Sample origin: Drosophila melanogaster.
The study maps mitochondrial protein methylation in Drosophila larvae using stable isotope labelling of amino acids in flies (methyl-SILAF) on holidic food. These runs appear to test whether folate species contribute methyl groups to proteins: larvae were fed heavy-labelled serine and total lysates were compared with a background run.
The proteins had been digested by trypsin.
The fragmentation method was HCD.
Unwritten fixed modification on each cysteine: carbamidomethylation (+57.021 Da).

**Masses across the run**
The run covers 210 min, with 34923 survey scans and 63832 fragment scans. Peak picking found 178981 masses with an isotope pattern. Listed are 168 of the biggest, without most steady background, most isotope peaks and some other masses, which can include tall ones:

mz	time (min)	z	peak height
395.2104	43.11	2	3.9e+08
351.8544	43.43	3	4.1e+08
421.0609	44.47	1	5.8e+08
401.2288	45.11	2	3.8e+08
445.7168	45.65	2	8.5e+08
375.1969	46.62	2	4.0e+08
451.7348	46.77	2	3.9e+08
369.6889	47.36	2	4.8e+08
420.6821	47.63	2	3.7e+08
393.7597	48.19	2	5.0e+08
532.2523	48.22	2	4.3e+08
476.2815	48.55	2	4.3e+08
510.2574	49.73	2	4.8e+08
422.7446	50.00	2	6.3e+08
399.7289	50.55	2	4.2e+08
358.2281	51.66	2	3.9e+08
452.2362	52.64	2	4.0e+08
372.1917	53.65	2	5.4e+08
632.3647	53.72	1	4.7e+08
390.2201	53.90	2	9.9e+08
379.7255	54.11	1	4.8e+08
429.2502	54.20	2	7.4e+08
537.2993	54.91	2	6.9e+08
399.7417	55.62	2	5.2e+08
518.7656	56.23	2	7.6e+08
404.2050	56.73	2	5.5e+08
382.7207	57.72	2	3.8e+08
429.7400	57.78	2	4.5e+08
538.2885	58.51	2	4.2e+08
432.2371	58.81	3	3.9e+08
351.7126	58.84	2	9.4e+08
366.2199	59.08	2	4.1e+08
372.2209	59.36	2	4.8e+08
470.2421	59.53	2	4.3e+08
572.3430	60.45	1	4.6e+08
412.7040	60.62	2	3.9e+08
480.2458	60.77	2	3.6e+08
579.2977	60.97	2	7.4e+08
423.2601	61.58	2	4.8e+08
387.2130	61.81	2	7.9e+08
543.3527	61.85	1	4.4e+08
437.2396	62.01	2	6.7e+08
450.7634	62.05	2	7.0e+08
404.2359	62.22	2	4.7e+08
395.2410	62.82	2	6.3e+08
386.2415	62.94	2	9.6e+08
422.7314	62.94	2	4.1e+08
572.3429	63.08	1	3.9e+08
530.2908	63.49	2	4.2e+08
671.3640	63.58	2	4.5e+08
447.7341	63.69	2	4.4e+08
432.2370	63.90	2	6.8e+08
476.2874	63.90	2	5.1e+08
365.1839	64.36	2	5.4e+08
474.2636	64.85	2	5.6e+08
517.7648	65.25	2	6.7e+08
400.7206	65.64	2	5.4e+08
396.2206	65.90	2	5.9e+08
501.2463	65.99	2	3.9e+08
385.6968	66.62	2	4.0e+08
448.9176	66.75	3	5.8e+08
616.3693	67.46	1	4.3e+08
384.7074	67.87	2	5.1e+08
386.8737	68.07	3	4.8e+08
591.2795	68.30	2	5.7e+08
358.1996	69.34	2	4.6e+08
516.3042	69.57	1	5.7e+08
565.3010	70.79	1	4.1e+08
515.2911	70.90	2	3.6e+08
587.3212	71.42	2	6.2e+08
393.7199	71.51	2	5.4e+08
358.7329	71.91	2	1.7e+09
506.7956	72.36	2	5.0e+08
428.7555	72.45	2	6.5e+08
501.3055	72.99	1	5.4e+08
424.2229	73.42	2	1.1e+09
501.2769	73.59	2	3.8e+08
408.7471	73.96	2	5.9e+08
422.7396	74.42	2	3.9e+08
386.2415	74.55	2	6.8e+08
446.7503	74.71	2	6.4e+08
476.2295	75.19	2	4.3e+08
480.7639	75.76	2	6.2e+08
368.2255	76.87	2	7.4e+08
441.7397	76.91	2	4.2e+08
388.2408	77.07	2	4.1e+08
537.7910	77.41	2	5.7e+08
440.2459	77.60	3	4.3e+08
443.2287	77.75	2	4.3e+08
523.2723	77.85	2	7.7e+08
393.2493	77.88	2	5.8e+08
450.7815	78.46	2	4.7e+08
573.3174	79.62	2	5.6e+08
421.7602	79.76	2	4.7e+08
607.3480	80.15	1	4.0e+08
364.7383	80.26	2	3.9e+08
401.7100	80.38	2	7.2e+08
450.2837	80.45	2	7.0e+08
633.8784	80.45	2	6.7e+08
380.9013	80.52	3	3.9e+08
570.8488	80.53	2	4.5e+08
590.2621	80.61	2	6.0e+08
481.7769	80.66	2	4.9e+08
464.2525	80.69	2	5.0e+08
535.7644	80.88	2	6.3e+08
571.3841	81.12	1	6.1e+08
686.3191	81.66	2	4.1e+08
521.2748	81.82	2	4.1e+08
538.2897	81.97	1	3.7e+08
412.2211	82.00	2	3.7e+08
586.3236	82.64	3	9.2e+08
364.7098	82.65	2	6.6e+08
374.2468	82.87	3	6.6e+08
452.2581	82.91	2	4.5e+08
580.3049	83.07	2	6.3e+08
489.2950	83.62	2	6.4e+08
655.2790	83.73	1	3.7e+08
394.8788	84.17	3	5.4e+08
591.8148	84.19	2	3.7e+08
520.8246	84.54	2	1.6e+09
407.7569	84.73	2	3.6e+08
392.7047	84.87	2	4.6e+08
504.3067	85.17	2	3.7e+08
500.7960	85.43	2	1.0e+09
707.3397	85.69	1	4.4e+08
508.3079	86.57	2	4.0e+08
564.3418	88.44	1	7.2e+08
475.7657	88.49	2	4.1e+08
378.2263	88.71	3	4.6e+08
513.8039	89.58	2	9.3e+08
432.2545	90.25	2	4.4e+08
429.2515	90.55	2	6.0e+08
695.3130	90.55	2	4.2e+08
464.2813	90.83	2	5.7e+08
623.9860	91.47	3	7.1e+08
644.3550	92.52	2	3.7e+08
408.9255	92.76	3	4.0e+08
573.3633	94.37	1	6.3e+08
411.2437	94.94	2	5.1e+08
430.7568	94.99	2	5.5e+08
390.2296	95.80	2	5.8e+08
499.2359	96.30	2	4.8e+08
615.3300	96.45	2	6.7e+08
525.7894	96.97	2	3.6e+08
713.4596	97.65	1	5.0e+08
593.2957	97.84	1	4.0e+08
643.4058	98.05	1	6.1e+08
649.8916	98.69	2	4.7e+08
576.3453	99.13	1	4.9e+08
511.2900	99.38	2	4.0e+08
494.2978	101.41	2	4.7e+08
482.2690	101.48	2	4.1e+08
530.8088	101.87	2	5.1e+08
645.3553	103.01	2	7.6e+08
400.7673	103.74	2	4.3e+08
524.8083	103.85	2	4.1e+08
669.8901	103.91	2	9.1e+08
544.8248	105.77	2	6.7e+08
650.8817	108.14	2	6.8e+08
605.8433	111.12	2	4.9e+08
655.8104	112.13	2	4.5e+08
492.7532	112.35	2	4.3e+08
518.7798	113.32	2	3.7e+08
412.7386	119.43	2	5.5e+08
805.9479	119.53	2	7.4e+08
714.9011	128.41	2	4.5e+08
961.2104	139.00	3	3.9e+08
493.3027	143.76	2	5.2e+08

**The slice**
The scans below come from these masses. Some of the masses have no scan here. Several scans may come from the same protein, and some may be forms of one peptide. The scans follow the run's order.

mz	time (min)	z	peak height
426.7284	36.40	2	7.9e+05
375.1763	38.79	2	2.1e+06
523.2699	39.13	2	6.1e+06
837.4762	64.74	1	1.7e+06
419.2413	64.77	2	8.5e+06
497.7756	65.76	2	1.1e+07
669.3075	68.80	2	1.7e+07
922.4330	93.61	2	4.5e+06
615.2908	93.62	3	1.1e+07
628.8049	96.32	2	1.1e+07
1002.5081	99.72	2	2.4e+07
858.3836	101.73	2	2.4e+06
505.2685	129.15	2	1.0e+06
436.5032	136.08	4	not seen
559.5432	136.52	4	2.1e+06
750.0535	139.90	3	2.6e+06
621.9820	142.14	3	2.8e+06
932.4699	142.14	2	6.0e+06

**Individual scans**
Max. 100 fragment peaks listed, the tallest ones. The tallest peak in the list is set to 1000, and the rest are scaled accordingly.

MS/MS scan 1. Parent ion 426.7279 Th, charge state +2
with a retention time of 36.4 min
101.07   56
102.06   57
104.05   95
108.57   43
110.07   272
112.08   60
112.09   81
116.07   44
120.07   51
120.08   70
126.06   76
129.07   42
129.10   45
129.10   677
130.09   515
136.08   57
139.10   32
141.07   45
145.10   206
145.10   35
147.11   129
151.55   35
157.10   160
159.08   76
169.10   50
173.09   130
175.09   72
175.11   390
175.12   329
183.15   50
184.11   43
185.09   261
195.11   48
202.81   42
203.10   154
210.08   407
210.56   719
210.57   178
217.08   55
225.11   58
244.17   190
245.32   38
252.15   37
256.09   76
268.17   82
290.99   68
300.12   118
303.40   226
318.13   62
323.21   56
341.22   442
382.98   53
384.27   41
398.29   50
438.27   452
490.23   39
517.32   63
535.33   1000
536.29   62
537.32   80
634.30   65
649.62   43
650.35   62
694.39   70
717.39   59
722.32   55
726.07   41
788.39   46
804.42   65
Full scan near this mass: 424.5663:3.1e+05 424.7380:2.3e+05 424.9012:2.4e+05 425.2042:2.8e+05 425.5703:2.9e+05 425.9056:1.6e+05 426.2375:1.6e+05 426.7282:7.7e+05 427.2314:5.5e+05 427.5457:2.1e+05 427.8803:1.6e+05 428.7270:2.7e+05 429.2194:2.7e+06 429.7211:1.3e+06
Ion assignments: 129.10 -> y1-H2O, 130.09 -> y1-NH3, 147.11 -> y1, 175.11 -> a2, 185.09 -> b2-H2O, 203.10 -> b2, 244.17 -> y2, 268.17 -> y5^2, 300.12 -> b3-H2O, 318.13 -> b3, 323.21 -> y3-H2O, 341.22 -> y3, 438.27 -> y4, 535.33 -> y5, 650.35 -> y6
Sequence: TTDPPPPK
Assignment confidence: firm

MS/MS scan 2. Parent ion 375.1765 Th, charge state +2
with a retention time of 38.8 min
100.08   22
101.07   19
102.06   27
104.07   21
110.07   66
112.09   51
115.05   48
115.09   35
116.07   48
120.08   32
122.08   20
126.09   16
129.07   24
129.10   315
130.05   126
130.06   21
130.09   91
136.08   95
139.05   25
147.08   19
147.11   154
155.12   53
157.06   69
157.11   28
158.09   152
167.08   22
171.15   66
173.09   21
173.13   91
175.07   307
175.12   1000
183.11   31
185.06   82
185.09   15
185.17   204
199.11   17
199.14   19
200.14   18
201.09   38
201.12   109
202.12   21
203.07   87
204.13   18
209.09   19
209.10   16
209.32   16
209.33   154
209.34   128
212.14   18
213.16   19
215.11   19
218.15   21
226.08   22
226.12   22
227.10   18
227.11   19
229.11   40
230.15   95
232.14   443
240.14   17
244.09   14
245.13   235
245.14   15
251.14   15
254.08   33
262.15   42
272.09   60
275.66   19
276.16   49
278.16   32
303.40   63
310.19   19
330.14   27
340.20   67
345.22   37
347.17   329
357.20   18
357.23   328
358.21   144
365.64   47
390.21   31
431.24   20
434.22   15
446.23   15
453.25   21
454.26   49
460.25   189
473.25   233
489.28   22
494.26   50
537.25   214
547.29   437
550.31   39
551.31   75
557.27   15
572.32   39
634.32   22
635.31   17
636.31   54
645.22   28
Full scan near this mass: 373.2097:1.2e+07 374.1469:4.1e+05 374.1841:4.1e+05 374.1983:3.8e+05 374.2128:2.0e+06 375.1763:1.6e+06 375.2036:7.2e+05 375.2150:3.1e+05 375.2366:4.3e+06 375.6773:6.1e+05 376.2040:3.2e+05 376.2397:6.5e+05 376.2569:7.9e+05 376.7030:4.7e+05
Ion assignments: 112.09 -> imm(R-NH3), 157.11 -> y1-H2O, 158.09 -> y1-NH3, 175.07 -> a2, 175.12 -> y1, 185.06 -> b2-H2O, 203.07 -> b2, 215.11 -> y2-NH3, 232.14 -> y2, 272.09 -> b3-H2O, 330.14 -> y3-NH3, 347.17 -> y3, 460.25 -> y4, 547.29 -> y5, 634.32 -> y6
Sequence: DSSLDGR
Assignment confidence: firm

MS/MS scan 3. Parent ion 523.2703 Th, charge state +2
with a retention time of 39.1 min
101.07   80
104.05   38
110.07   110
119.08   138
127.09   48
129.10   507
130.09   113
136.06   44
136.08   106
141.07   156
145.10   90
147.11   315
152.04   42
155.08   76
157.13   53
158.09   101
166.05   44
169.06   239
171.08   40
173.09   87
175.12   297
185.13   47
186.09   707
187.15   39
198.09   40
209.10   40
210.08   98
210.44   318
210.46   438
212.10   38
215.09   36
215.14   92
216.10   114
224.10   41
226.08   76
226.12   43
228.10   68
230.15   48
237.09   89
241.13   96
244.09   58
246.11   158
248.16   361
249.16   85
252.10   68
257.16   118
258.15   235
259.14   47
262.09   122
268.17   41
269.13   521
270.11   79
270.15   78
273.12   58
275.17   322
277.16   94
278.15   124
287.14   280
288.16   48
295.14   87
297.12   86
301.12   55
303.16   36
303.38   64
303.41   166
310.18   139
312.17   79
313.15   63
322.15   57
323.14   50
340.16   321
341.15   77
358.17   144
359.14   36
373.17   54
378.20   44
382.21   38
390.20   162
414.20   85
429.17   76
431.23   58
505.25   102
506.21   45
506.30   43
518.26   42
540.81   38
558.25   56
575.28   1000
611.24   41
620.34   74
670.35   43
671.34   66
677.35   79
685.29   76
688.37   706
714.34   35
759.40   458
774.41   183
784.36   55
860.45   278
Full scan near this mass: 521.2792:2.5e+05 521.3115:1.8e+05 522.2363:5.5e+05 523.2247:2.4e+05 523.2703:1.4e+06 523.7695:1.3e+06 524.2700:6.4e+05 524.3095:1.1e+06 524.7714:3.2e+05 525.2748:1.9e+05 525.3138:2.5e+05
Ion assignments: 101.07 -> imm(Q), 129.10 -> y1-H2O, 130.09 -> y1-NH3, 145.10 -> int. TA-CO, 147.11 -> y1, 155.08 -> int. TA-H2O, 157.13 -> int. AI-CO, 158.09 -> a2, 169.06 -> b2-NH3, 173.09 -> int. TA, 185.13 -> int. AI, 186.09 -> b2, 198.09 -> int. NT-H2O, 216.10 -> int. NT, 244.09 -> int. QD, 257.16 -> y2-H2O, 258.15 -> y2-NH3, 259.14 -> a3, 269.13 -> b3-H2O, 270.11 -> b3-NH3, 275.17 -> y2, 287.14 -> b3, 301.12 -> int. GQD, 340.16 -> b4-H2O, 341.15 -> b4-NH3, 358.17 -> b4, 373.17 -> y3-NH3, 390.20 -> y3, 414.20 -> int. IGQD, 429.17 -> int. GQDQ, 518.26 -> y4, 558.25 -> y5-NH3, 575.28 -> y5, 670.35 -> y6-H2O, 671.34 -> y6-NH3, 688.37 -> y6, 759.40 -> y7, 860.45 -> y8
Sequence: ANTAIGQDQK
Assignment confidence: firm

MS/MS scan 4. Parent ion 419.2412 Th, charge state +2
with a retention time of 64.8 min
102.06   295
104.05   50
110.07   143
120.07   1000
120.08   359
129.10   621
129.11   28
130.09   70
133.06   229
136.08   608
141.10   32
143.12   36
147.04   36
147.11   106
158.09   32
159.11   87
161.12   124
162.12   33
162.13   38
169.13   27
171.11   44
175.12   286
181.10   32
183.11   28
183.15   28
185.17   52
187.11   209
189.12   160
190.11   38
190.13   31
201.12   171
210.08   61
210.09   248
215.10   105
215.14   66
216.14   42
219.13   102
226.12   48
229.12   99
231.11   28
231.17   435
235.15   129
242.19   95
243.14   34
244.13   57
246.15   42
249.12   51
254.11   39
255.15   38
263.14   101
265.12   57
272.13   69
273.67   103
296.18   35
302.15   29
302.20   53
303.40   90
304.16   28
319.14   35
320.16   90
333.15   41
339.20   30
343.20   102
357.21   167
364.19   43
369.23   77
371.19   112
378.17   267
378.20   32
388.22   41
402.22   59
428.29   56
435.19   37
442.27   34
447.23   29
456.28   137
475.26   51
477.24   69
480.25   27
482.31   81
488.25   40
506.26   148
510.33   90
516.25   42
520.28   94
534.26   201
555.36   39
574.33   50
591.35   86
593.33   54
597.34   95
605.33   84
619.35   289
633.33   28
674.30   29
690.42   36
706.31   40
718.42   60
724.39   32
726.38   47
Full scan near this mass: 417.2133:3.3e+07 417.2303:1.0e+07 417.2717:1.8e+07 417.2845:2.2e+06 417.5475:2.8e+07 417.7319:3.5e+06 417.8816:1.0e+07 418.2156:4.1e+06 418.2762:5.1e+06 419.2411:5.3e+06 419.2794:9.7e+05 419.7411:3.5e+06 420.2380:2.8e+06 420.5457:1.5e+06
Ion assignments: 102.06 -> y1-H2O, 120.07 -> y1, 136.08 -> imm(Y), 201.12 -> y2-H2O, 219.13 -> y2, 242.19 -> b2, 339.20 -> b3-H2O, 343.20 -> int. KDV, 357.21 -> b3, 364.19 -> y3-H2O, 378.17 -> int. DVY, 428.29 -> a4, 456.28 -> b4, 477.24 -> int. DVYV, 506.26 -> int. KDVY, 591.35 -> a5, 619.35 -> b5, 690.42 -> a6, 718.42 -> b6, 724.39 -> y6
Sequence: LKDVYVT
Assignment confidence: firm

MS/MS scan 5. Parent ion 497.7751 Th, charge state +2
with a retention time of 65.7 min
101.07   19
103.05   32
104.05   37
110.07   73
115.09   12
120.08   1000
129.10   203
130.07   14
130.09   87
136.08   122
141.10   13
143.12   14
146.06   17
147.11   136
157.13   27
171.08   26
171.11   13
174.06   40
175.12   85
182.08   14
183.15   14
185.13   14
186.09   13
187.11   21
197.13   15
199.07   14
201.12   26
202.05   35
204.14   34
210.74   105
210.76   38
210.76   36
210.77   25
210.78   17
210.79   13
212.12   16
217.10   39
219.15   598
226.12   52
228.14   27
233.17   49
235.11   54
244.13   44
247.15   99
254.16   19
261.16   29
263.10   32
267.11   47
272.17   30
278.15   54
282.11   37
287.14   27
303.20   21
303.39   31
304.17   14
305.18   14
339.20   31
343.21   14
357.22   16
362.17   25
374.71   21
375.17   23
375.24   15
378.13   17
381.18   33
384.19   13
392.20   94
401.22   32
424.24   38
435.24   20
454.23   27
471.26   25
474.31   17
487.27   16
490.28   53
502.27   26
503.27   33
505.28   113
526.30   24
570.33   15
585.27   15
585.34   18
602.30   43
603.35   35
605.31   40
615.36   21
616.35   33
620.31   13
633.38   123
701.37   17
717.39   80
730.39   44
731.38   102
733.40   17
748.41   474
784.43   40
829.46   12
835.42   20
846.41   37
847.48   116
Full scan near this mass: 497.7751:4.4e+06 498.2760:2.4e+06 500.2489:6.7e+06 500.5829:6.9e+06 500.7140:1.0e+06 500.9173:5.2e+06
Ion assignments: 104.05 -> imm(M), 120.08 -> imm(F), 129.10 -> y1-H2O, 130.09 -> y1-NH3, 147.11 -> y1, 219.15 -> a2, 228.14 -> int. LN, 244.13 -> int. DK, 247.15 -> b2, 278.15 -> y2, 357.22 -> int. DKL, 362.17 -> b3, 374.71 -> y6^2, 375.17 -> y3-NH3, 392.20 -> y3, 424.24 -> y7^2, 471.26 -> int. DKLN, 487.27 -> y4-H2O, 505.28 -> y4, 585.34 -> b5-H2O, 603.35 -> b5, 616.35 -> y5-NH3, 633.38 -> y5, 717.39 -> b6, 730.39 -> y6-H2O, 731.38 -> y6-NH3, 748.41 -> y6, 829.46 -> y7-H2O, 847.48 -> y7
Sequence: FVDKLNMK
Assignment confidence: firm

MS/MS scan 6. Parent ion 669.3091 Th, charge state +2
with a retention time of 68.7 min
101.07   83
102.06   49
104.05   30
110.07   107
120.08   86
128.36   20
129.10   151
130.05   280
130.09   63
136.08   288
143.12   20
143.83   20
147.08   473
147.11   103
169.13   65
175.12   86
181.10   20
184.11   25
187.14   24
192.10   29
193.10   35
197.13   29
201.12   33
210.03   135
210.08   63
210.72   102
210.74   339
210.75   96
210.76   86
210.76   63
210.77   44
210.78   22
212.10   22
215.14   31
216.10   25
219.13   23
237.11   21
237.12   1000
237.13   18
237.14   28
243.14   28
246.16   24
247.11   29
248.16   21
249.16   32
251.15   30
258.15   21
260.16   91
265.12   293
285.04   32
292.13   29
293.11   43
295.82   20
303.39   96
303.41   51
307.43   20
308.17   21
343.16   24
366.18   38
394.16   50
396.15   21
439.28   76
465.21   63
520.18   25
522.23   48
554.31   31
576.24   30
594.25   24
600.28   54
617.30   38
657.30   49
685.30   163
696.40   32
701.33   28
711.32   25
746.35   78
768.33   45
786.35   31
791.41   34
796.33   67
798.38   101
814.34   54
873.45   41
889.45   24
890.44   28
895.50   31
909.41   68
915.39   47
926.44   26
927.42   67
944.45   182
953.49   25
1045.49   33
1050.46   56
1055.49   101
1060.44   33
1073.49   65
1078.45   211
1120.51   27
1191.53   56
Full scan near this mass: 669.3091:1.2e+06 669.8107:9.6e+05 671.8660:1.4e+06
Ion assignments: 101.07 -> imm(Q), 102.06 -> imm(E), 110.07 -> imm(H), 130.05 -> y1-NH3, 136.08 -> imm(Y), 147.08 -> y1, 237.12 -> a2, 243.14 -> y2-NH3, 247.11 -> b2-H2O, 260.16 -> y2, 265.12 -> b2, 293.11 -> int. YE, 394.16 -> b3, 465.21 -> int. EPTH, 522.23 -> int. PTHEG, 685.30 -> int. PTHEGY, 746.35 -> y6, 915.39 -> b8, 926.44 -> y8-H2O, 927.42 -> y8-NH3, 944.45 -> y8, 1050.46 -> a9, 1055.49 -> y9-H2O, 1060.44 -> b9-H2O, 1073.49 -> y9, 1078.45 -> b9, 1191.53 -> b10
Sequence: TYEPTHEGYIQ
Assignment confidence: firm

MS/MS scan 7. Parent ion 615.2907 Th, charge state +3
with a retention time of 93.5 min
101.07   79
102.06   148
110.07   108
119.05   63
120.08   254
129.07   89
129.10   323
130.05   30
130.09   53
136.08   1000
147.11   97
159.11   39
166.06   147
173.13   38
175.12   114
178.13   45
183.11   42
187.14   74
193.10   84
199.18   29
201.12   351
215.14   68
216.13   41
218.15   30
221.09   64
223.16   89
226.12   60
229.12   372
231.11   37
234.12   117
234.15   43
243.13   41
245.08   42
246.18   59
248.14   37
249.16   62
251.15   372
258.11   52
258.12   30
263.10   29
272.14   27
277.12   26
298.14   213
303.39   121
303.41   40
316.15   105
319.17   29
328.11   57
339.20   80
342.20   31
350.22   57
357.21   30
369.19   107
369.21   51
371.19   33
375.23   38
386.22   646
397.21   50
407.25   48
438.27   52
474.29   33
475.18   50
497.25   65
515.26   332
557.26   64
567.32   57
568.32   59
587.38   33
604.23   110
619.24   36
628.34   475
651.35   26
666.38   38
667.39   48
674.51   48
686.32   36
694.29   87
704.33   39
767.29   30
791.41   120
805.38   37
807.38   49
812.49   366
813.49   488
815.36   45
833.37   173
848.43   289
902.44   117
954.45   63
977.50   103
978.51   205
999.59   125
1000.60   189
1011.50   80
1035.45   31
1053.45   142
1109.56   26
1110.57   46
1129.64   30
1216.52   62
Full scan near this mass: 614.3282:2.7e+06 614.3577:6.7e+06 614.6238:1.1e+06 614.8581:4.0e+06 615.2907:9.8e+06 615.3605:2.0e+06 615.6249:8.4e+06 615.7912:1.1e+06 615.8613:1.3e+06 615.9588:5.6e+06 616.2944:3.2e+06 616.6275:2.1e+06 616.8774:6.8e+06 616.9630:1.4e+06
Ion assignments: 102.06 -> imm(E), 120.08 -> imm(F), 136.08 -> imm(Y), 175.12 -> y1, 272.14 -> y2-NH3, 328.11 -> int. PDD, 369.19 -> y3-NH3, 386.22 -> y3, 475.18 -> int. PDDF, 497.25 -> y4-H2O, 515.26 -> y4, 557.26 -> b5, 604.23 -> int. PDDFE, 628.34 -> y5, 686.32 -> b6-H2O, 704.33 -> b6, 767.29 -> int. PDDFEY, 791.41 -> y6, 815.36 -> b7-H2O, 833.37 -> b7, 848.43 -> y7, 1011.50 -> y8, 1035.45 -> b9-H2O, 1053.45 -> b9, 1216.52 -> b10
Sequence: KTPDDFEYGYLEPNR
Assignment confidence: firm
Probably mixed in: VESVPQLVEVK, charge 2, m/z 613.86; its peaks: 147.11 -> y1, 229.12 -> b2, 246.18 -> y2, 316.15 -> b3, 375.23 -> y3, 474.29 -> y4, 587.38 -> y5, 812.49 -> y7

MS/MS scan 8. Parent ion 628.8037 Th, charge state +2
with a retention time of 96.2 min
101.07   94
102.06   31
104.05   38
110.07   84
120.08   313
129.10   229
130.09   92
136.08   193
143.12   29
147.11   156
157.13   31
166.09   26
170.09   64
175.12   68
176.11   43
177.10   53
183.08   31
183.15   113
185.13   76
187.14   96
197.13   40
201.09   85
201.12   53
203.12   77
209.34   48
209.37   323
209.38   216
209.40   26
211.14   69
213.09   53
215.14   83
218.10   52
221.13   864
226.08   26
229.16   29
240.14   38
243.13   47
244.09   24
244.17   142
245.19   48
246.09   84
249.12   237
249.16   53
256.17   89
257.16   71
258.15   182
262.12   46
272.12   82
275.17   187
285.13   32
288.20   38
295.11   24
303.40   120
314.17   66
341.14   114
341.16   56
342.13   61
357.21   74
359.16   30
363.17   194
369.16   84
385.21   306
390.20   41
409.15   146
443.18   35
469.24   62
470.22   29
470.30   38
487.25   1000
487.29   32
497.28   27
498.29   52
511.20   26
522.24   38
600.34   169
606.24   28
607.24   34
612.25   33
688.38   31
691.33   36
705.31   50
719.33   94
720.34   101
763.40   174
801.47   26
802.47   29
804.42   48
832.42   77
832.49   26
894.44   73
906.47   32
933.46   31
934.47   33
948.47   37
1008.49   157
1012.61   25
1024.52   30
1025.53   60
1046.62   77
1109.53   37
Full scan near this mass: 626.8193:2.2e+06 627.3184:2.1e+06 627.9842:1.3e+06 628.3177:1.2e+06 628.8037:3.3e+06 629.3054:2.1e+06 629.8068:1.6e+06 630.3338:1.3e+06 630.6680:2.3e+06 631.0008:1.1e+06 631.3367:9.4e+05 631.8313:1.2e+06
Ion assignments: 101.07 -> imm(Q), 104.05 -> imm(M), 120.08 -> imm(F), 129.10 -> y1-H2O, 130.09 -> y1-NH3, 136.08 -> imm(Y), 147.11 -> y1, 183.15 -> int. IP-CO, 211.14 -> int. IP, 213.09 -> int. PD, 218.10 -> int. NM-CO, 221.13 -> a2, 244.09 -> int. DQ, 246.09 -> int. NM, 249.12 -> b2, 257.16 -> y2-H2O, 258.15 -> y2-NH3, 262.12 -> int. FN, 275.17 -> y2, 295.11 -> int. MY, 363.17 -> b3, 390.20 -> y3, 409.15 -> int. NMY, 469.24 -> y4-H2O, 470.22 -> y4-NH3, 487.25 -> y4, 522.24 -> int. NMYI, 600.34 -> y5, 763.40 -> y6, 894.44 -> y7, 1008.49 -> y8
Sequence: TFNMYIPDQK
Assignment confidence: firm

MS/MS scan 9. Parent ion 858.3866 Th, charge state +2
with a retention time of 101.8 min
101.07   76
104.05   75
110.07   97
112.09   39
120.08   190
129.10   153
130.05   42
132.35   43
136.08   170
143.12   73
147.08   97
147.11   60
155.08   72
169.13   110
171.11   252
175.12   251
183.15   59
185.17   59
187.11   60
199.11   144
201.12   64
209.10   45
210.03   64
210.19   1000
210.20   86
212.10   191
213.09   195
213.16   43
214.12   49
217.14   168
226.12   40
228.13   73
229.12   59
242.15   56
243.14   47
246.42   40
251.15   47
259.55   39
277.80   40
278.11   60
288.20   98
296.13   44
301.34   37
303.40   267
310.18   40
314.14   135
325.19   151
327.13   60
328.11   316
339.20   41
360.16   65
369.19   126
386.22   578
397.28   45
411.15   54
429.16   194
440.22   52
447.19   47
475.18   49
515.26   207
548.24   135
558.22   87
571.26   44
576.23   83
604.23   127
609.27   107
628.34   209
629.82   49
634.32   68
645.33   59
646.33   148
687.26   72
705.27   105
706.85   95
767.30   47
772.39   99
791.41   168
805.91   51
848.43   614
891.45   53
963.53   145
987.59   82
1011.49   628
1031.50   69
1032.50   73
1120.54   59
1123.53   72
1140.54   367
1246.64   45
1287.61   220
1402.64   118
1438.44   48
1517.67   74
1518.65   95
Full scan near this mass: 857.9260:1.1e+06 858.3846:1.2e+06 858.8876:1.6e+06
Relative to scan 7, the neutral mass is about 128.09 Da lighter. The peaks in common include that scan's y1, y3, y4, y5, y6, y7 and y8. Moved by the same mass: that scan's b5 to 429.16 (b4 here), b6 to 576.23 (b5 here), b7 to 705.27 (b6 here).
Ion assignments: 112.09 -> imm(R-NH3), 120.08 -> imm(F), 136.08 -> imm(Y), 171.11 -> a2, 175.12 -> y1, 199.11 -> b2, 212.10 -> int. PN, 213.09 -> int. PD, 243.14 -> int. LE, 296.13 -> b3-H2O, 314.14 -> b3, 328.11 -> int. PDD, 369.19 -> y3-NH3, 386.22 -> y3, 411.15 -> b4-H2O, 429.16 -> b4, 475.18 -> int. PDDF, 515.26 -> y4, 548.24 -> a5, 558.22 -> b5-H2O, 576.23 -> b5, 604.23 -> int. PDDFE, 628.34 -> y5, 687.26 -> b6-H2O, 705.27 -> b6, 767.30 -> int. PDDFEY, 791.41 -> y6, 848.43 -> y7, 1011.49 -> y8, 1140.54 -> y9, 1287.61 -> y10, 1402.64 -> y11, 1517.67 -> y12
Sequence: TPDDFEYGYLEPNR
Assignment confidence: firm

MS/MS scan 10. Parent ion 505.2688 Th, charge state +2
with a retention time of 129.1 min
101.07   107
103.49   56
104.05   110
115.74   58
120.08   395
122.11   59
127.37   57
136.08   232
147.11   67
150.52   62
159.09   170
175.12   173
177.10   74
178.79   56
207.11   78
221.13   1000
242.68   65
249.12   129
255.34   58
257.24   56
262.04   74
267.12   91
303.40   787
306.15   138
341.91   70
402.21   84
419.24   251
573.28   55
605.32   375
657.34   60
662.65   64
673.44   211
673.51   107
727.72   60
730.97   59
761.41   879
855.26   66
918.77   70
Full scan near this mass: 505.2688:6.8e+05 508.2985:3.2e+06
Ion assignments: 120.08 -> imm(F), 159.09 -> imm(W), 175.12 -> y1, 221.13 -> a2, 249.12 -> b2, 306.15 -> b3, 402.21 -> y3-NH3, 419.24 -> y3, 573.28 -> b5-H2O, 605.32 -> y4, 761.41 -> y6
Sequence: TFGVWPFR
Assignment confidence: fair

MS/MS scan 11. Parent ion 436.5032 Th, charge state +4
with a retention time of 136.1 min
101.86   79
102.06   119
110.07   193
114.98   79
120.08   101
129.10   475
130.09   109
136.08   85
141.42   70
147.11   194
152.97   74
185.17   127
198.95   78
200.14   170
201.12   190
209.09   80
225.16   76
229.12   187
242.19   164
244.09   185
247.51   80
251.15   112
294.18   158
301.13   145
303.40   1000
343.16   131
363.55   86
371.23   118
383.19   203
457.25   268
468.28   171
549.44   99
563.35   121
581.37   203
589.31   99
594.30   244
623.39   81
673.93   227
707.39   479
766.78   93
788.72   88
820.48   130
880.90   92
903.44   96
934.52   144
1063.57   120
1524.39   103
Ion assignments: 102.06 -> imm(E), 110.07 -> imm(H), 120.08 -> imm(F), 129.10 -> y1-H2O, 130.09 -> y1-NH3, 136.08 -> imm(Y), 147.11 -> y1, 225.16 -> b2-NH3, 242.19 -> b2, 294.18 -> y2, 343.16 -> int. VEN, 371.23 -> b3, 457.25 -> y3, 468.28 -> b4, 563.35 -> b5-H2O, 581.37 -> b5, 594.30 -> y4, 707.39 -> y5, 820.48 -> y6, 934.52 -> y7, 1063.57 -> y8
Sequence: LKEPLVENILHYFK
Assignment confidence: firm

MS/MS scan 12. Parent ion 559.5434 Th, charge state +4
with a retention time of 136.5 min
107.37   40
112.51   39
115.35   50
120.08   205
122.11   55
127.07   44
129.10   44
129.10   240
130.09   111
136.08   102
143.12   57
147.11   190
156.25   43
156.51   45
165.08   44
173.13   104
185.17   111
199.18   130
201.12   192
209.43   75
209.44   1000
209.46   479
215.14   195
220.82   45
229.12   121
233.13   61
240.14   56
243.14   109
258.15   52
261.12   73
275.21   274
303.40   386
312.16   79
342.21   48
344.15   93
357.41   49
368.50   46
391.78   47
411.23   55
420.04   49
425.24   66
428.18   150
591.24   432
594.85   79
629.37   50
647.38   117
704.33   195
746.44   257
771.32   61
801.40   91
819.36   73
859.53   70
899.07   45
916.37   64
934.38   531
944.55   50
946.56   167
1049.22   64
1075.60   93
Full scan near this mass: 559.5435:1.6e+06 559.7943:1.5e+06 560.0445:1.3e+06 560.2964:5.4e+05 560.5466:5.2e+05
Ion assignments: 129.10 -> y1-H2O, 130.09 -> y1-NH3, 136.08 -> imm(Y), 147.11 -> y1, 233.13 -> a2, 261.12 -> b2, 275.21 -> y2, 342.21 -> int. DLL, 344.15 -> int. DID, 428.18 -> int. PNTD, 591.24 -> b5, 594.85 -> y10^2, 629.37 -> y5-H2O, 647.38 -> y5, 704.33 -> b6, 746.44 -> y6, 819.36 -> b7, 859.53 -> y7, 916.37 -> b8-H2O, 934.38 -> b8, 946.56 -> y8, 1075.60 -> y9
Sequence: YPNTDIDDLLESIVEKDKK
Assignment confidence: firm

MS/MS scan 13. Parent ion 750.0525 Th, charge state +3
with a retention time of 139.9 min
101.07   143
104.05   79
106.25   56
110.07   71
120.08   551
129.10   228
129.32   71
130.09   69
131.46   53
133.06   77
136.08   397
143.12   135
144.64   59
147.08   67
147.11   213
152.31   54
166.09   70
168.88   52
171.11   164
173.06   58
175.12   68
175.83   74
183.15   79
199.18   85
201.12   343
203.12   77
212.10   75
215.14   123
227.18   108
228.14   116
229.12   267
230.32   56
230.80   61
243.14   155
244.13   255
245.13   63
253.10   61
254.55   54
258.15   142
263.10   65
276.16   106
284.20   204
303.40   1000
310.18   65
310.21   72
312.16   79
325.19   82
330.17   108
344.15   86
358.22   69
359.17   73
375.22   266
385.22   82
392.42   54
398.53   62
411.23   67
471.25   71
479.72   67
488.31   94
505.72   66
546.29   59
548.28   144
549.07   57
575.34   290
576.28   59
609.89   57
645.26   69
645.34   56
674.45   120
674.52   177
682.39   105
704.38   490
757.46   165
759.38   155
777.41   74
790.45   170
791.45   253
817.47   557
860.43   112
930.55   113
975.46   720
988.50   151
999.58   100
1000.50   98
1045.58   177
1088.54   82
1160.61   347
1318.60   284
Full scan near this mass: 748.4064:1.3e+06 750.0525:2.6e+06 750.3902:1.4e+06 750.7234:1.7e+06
Ion assignments: 129.10 -> y1-H2O, 130.09 -> y1-NH3, 136.08 -> imm(Y), 147.11 -> y1, 199.18 -> int. LL-CO, 201.12 -> a2, 212.10 -> int. PN, 215.14 -> int. LE-CO, 227.18 -> int. LL, 229.12 -> b2, 243.14 -> int. LE, 258.15 -> y2-H2O, 276.16 -> y2, 312.16 -> int. TDI-H2O, 330.17 -> int. TDI, 344.15 -> int. DID, 375.22 -> y3, 385.22 -> b3, 471.25 -> int. DLLE, 479.72 -> b8-NH3^2, 488.31 -> y4, 548.28 -> b4, 575.34 -> y5, 645.34 -> b5, 704.38 -> y6, 759.38 -> b6, 817.47 -> y7, 860.43 -> b7, 930.55 -> y8, 975.46 -> b8, 1045.58 -> y9, 1088.54 -> b9, 1160.61 -> y10, 1318.60 -> b11
Sequence: VERYPNTDIDDLLESIVEK
Assignment confidence: firm

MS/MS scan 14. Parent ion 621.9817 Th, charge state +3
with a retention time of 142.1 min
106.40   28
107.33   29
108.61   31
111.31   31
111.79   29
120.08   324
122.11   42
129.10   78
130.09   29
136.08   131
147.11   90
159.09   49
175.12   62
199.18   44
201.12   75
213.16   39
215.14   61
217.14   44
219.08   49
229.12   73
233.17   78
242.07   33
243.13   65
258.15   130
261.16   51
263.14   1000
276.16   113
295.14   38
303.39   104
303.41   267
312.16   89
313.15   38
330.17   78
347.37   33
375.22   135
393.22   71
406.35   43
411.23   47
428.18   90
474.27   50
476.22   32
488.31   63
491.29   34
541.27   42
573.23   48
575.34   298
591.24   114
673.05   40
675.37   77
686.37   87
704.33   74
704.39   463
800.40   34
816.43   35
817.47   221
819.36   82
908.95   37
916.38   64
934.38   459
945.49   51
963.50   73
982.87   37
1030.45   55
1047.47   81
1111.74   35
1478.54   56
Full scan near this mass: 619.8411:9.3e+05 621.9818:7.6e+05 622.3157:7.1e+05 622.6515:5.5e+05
Against scan 12, this peptide measures about 371.22 Da lighter. Recurring here: that scan's b5, b6, b7, b8 and y1. Shifted by that mass: that scan's y5 to 276.16 (y2 here), y6 to 375.22 (y3 here), y7 to 488.31 (y4 here), y8 to 575.34 (y5 here), y9 to 704.39 (y6 here).
Ion assignments: 129.10 -> y1-H2O, 130.09 -> y1-NH3, 136.08 -> imm(Y), 147.11 -> y1, 201.12 -> int. SI, 213.16 -> int. IV, 215.14 -> int. LE-CO, 229.12 -> int. DI, 243.13 -> int. LE, 258.15 -> y2-H2O, 276.16 -> y2, 295.14 -> int. PNT-H2O, 312.16 -> int. TDI-H2O, 313.15 -> int. PNT, 330.17 -> int. TDI, 375.22 -> y3, 428.18 -> int. PNTD, 476.22 -> b4, 488.31 -> y4, 541.27 -> int. PNTDI, 573.23 -> b5-H2O, 575.34 -> y5, 591.24 -> b5, 686.37 -> y6-H2O, 704.33 -> b6, 704.39 -> y6, 817.47 -> y7, 819.36 -> b7, 916.38 -> b8-H2O, 934.38 -> b8, 1030.45 -> b9-NH3, 1047.47 -> b9
Sequence: YPNTDIDDLLESIVEK
Assignment confidence: firm

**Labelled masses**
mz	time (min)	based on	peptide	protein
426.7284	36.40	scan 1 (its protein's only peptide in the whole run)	TTDPPPPK	SD08549p (Q7K483) (rests on one peptide)
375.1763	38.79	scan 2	DSSLDGR	NdufAF4
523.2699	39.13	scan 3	ANTAIGQDQK	DppIII
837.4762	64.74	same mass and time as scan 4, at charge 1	LKDVYVT	NdufAF4
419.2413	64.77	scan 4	LKDVYVT	NdufAF4
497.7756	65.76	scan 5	FVDKLNMK	NdufAF4
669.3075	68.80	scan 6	TYEPTHEGYIQ	DppIII
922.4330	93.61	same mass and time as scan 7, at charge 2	KTPDDFEYGYLEPNR	NdufAF4
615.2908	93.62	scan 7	KTPDDFEYGYLEPNR	NdufAF4
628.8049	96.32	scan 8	TFNMYIPDQK	NdufAF4
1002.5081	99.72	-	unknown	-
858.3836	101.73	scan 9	TPDDFEYGYLEPNR	NdufAF4
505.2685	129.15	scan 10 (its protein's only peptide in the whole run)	TFGVWPFR (uncertain)	Uncharacterized protein, isoform C (A8JQV1), if the peptide is right (rests on one peptide)
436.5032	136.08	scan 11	LKEPLVENILHYFK	NdufAF4
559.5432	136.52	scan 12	YPNTDIDDLLESIVEKDKK	DppIII
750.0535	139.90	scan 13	VERYPNTDIDDLLESIVEK	DppIII
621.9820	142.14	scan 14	YPNTDIDDLLESIVEK	DppIII
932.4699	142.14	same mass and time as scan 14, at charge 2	YPNTDIDDLLESIVEK	DppIII

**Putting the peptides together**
- Scans 2, 4, 5, 7, 8, 9 and 11: 7 peptides of NADH dehydrogenase [ubiquinone] 1 alpha subcomplex assembly factor 4 (NdufAF4, Q9VH39). These scans cover residues 53-74, 106-120 and 156-179 of its 203 residues.
- Scans 3, 6, 12, 13 and 14: 5 peptides of Dipeptidyl peptidase 3 (DppIII, Q9VHR8). These scans cover residues 730-739, 744-754 and 757-778 of its 786 residues.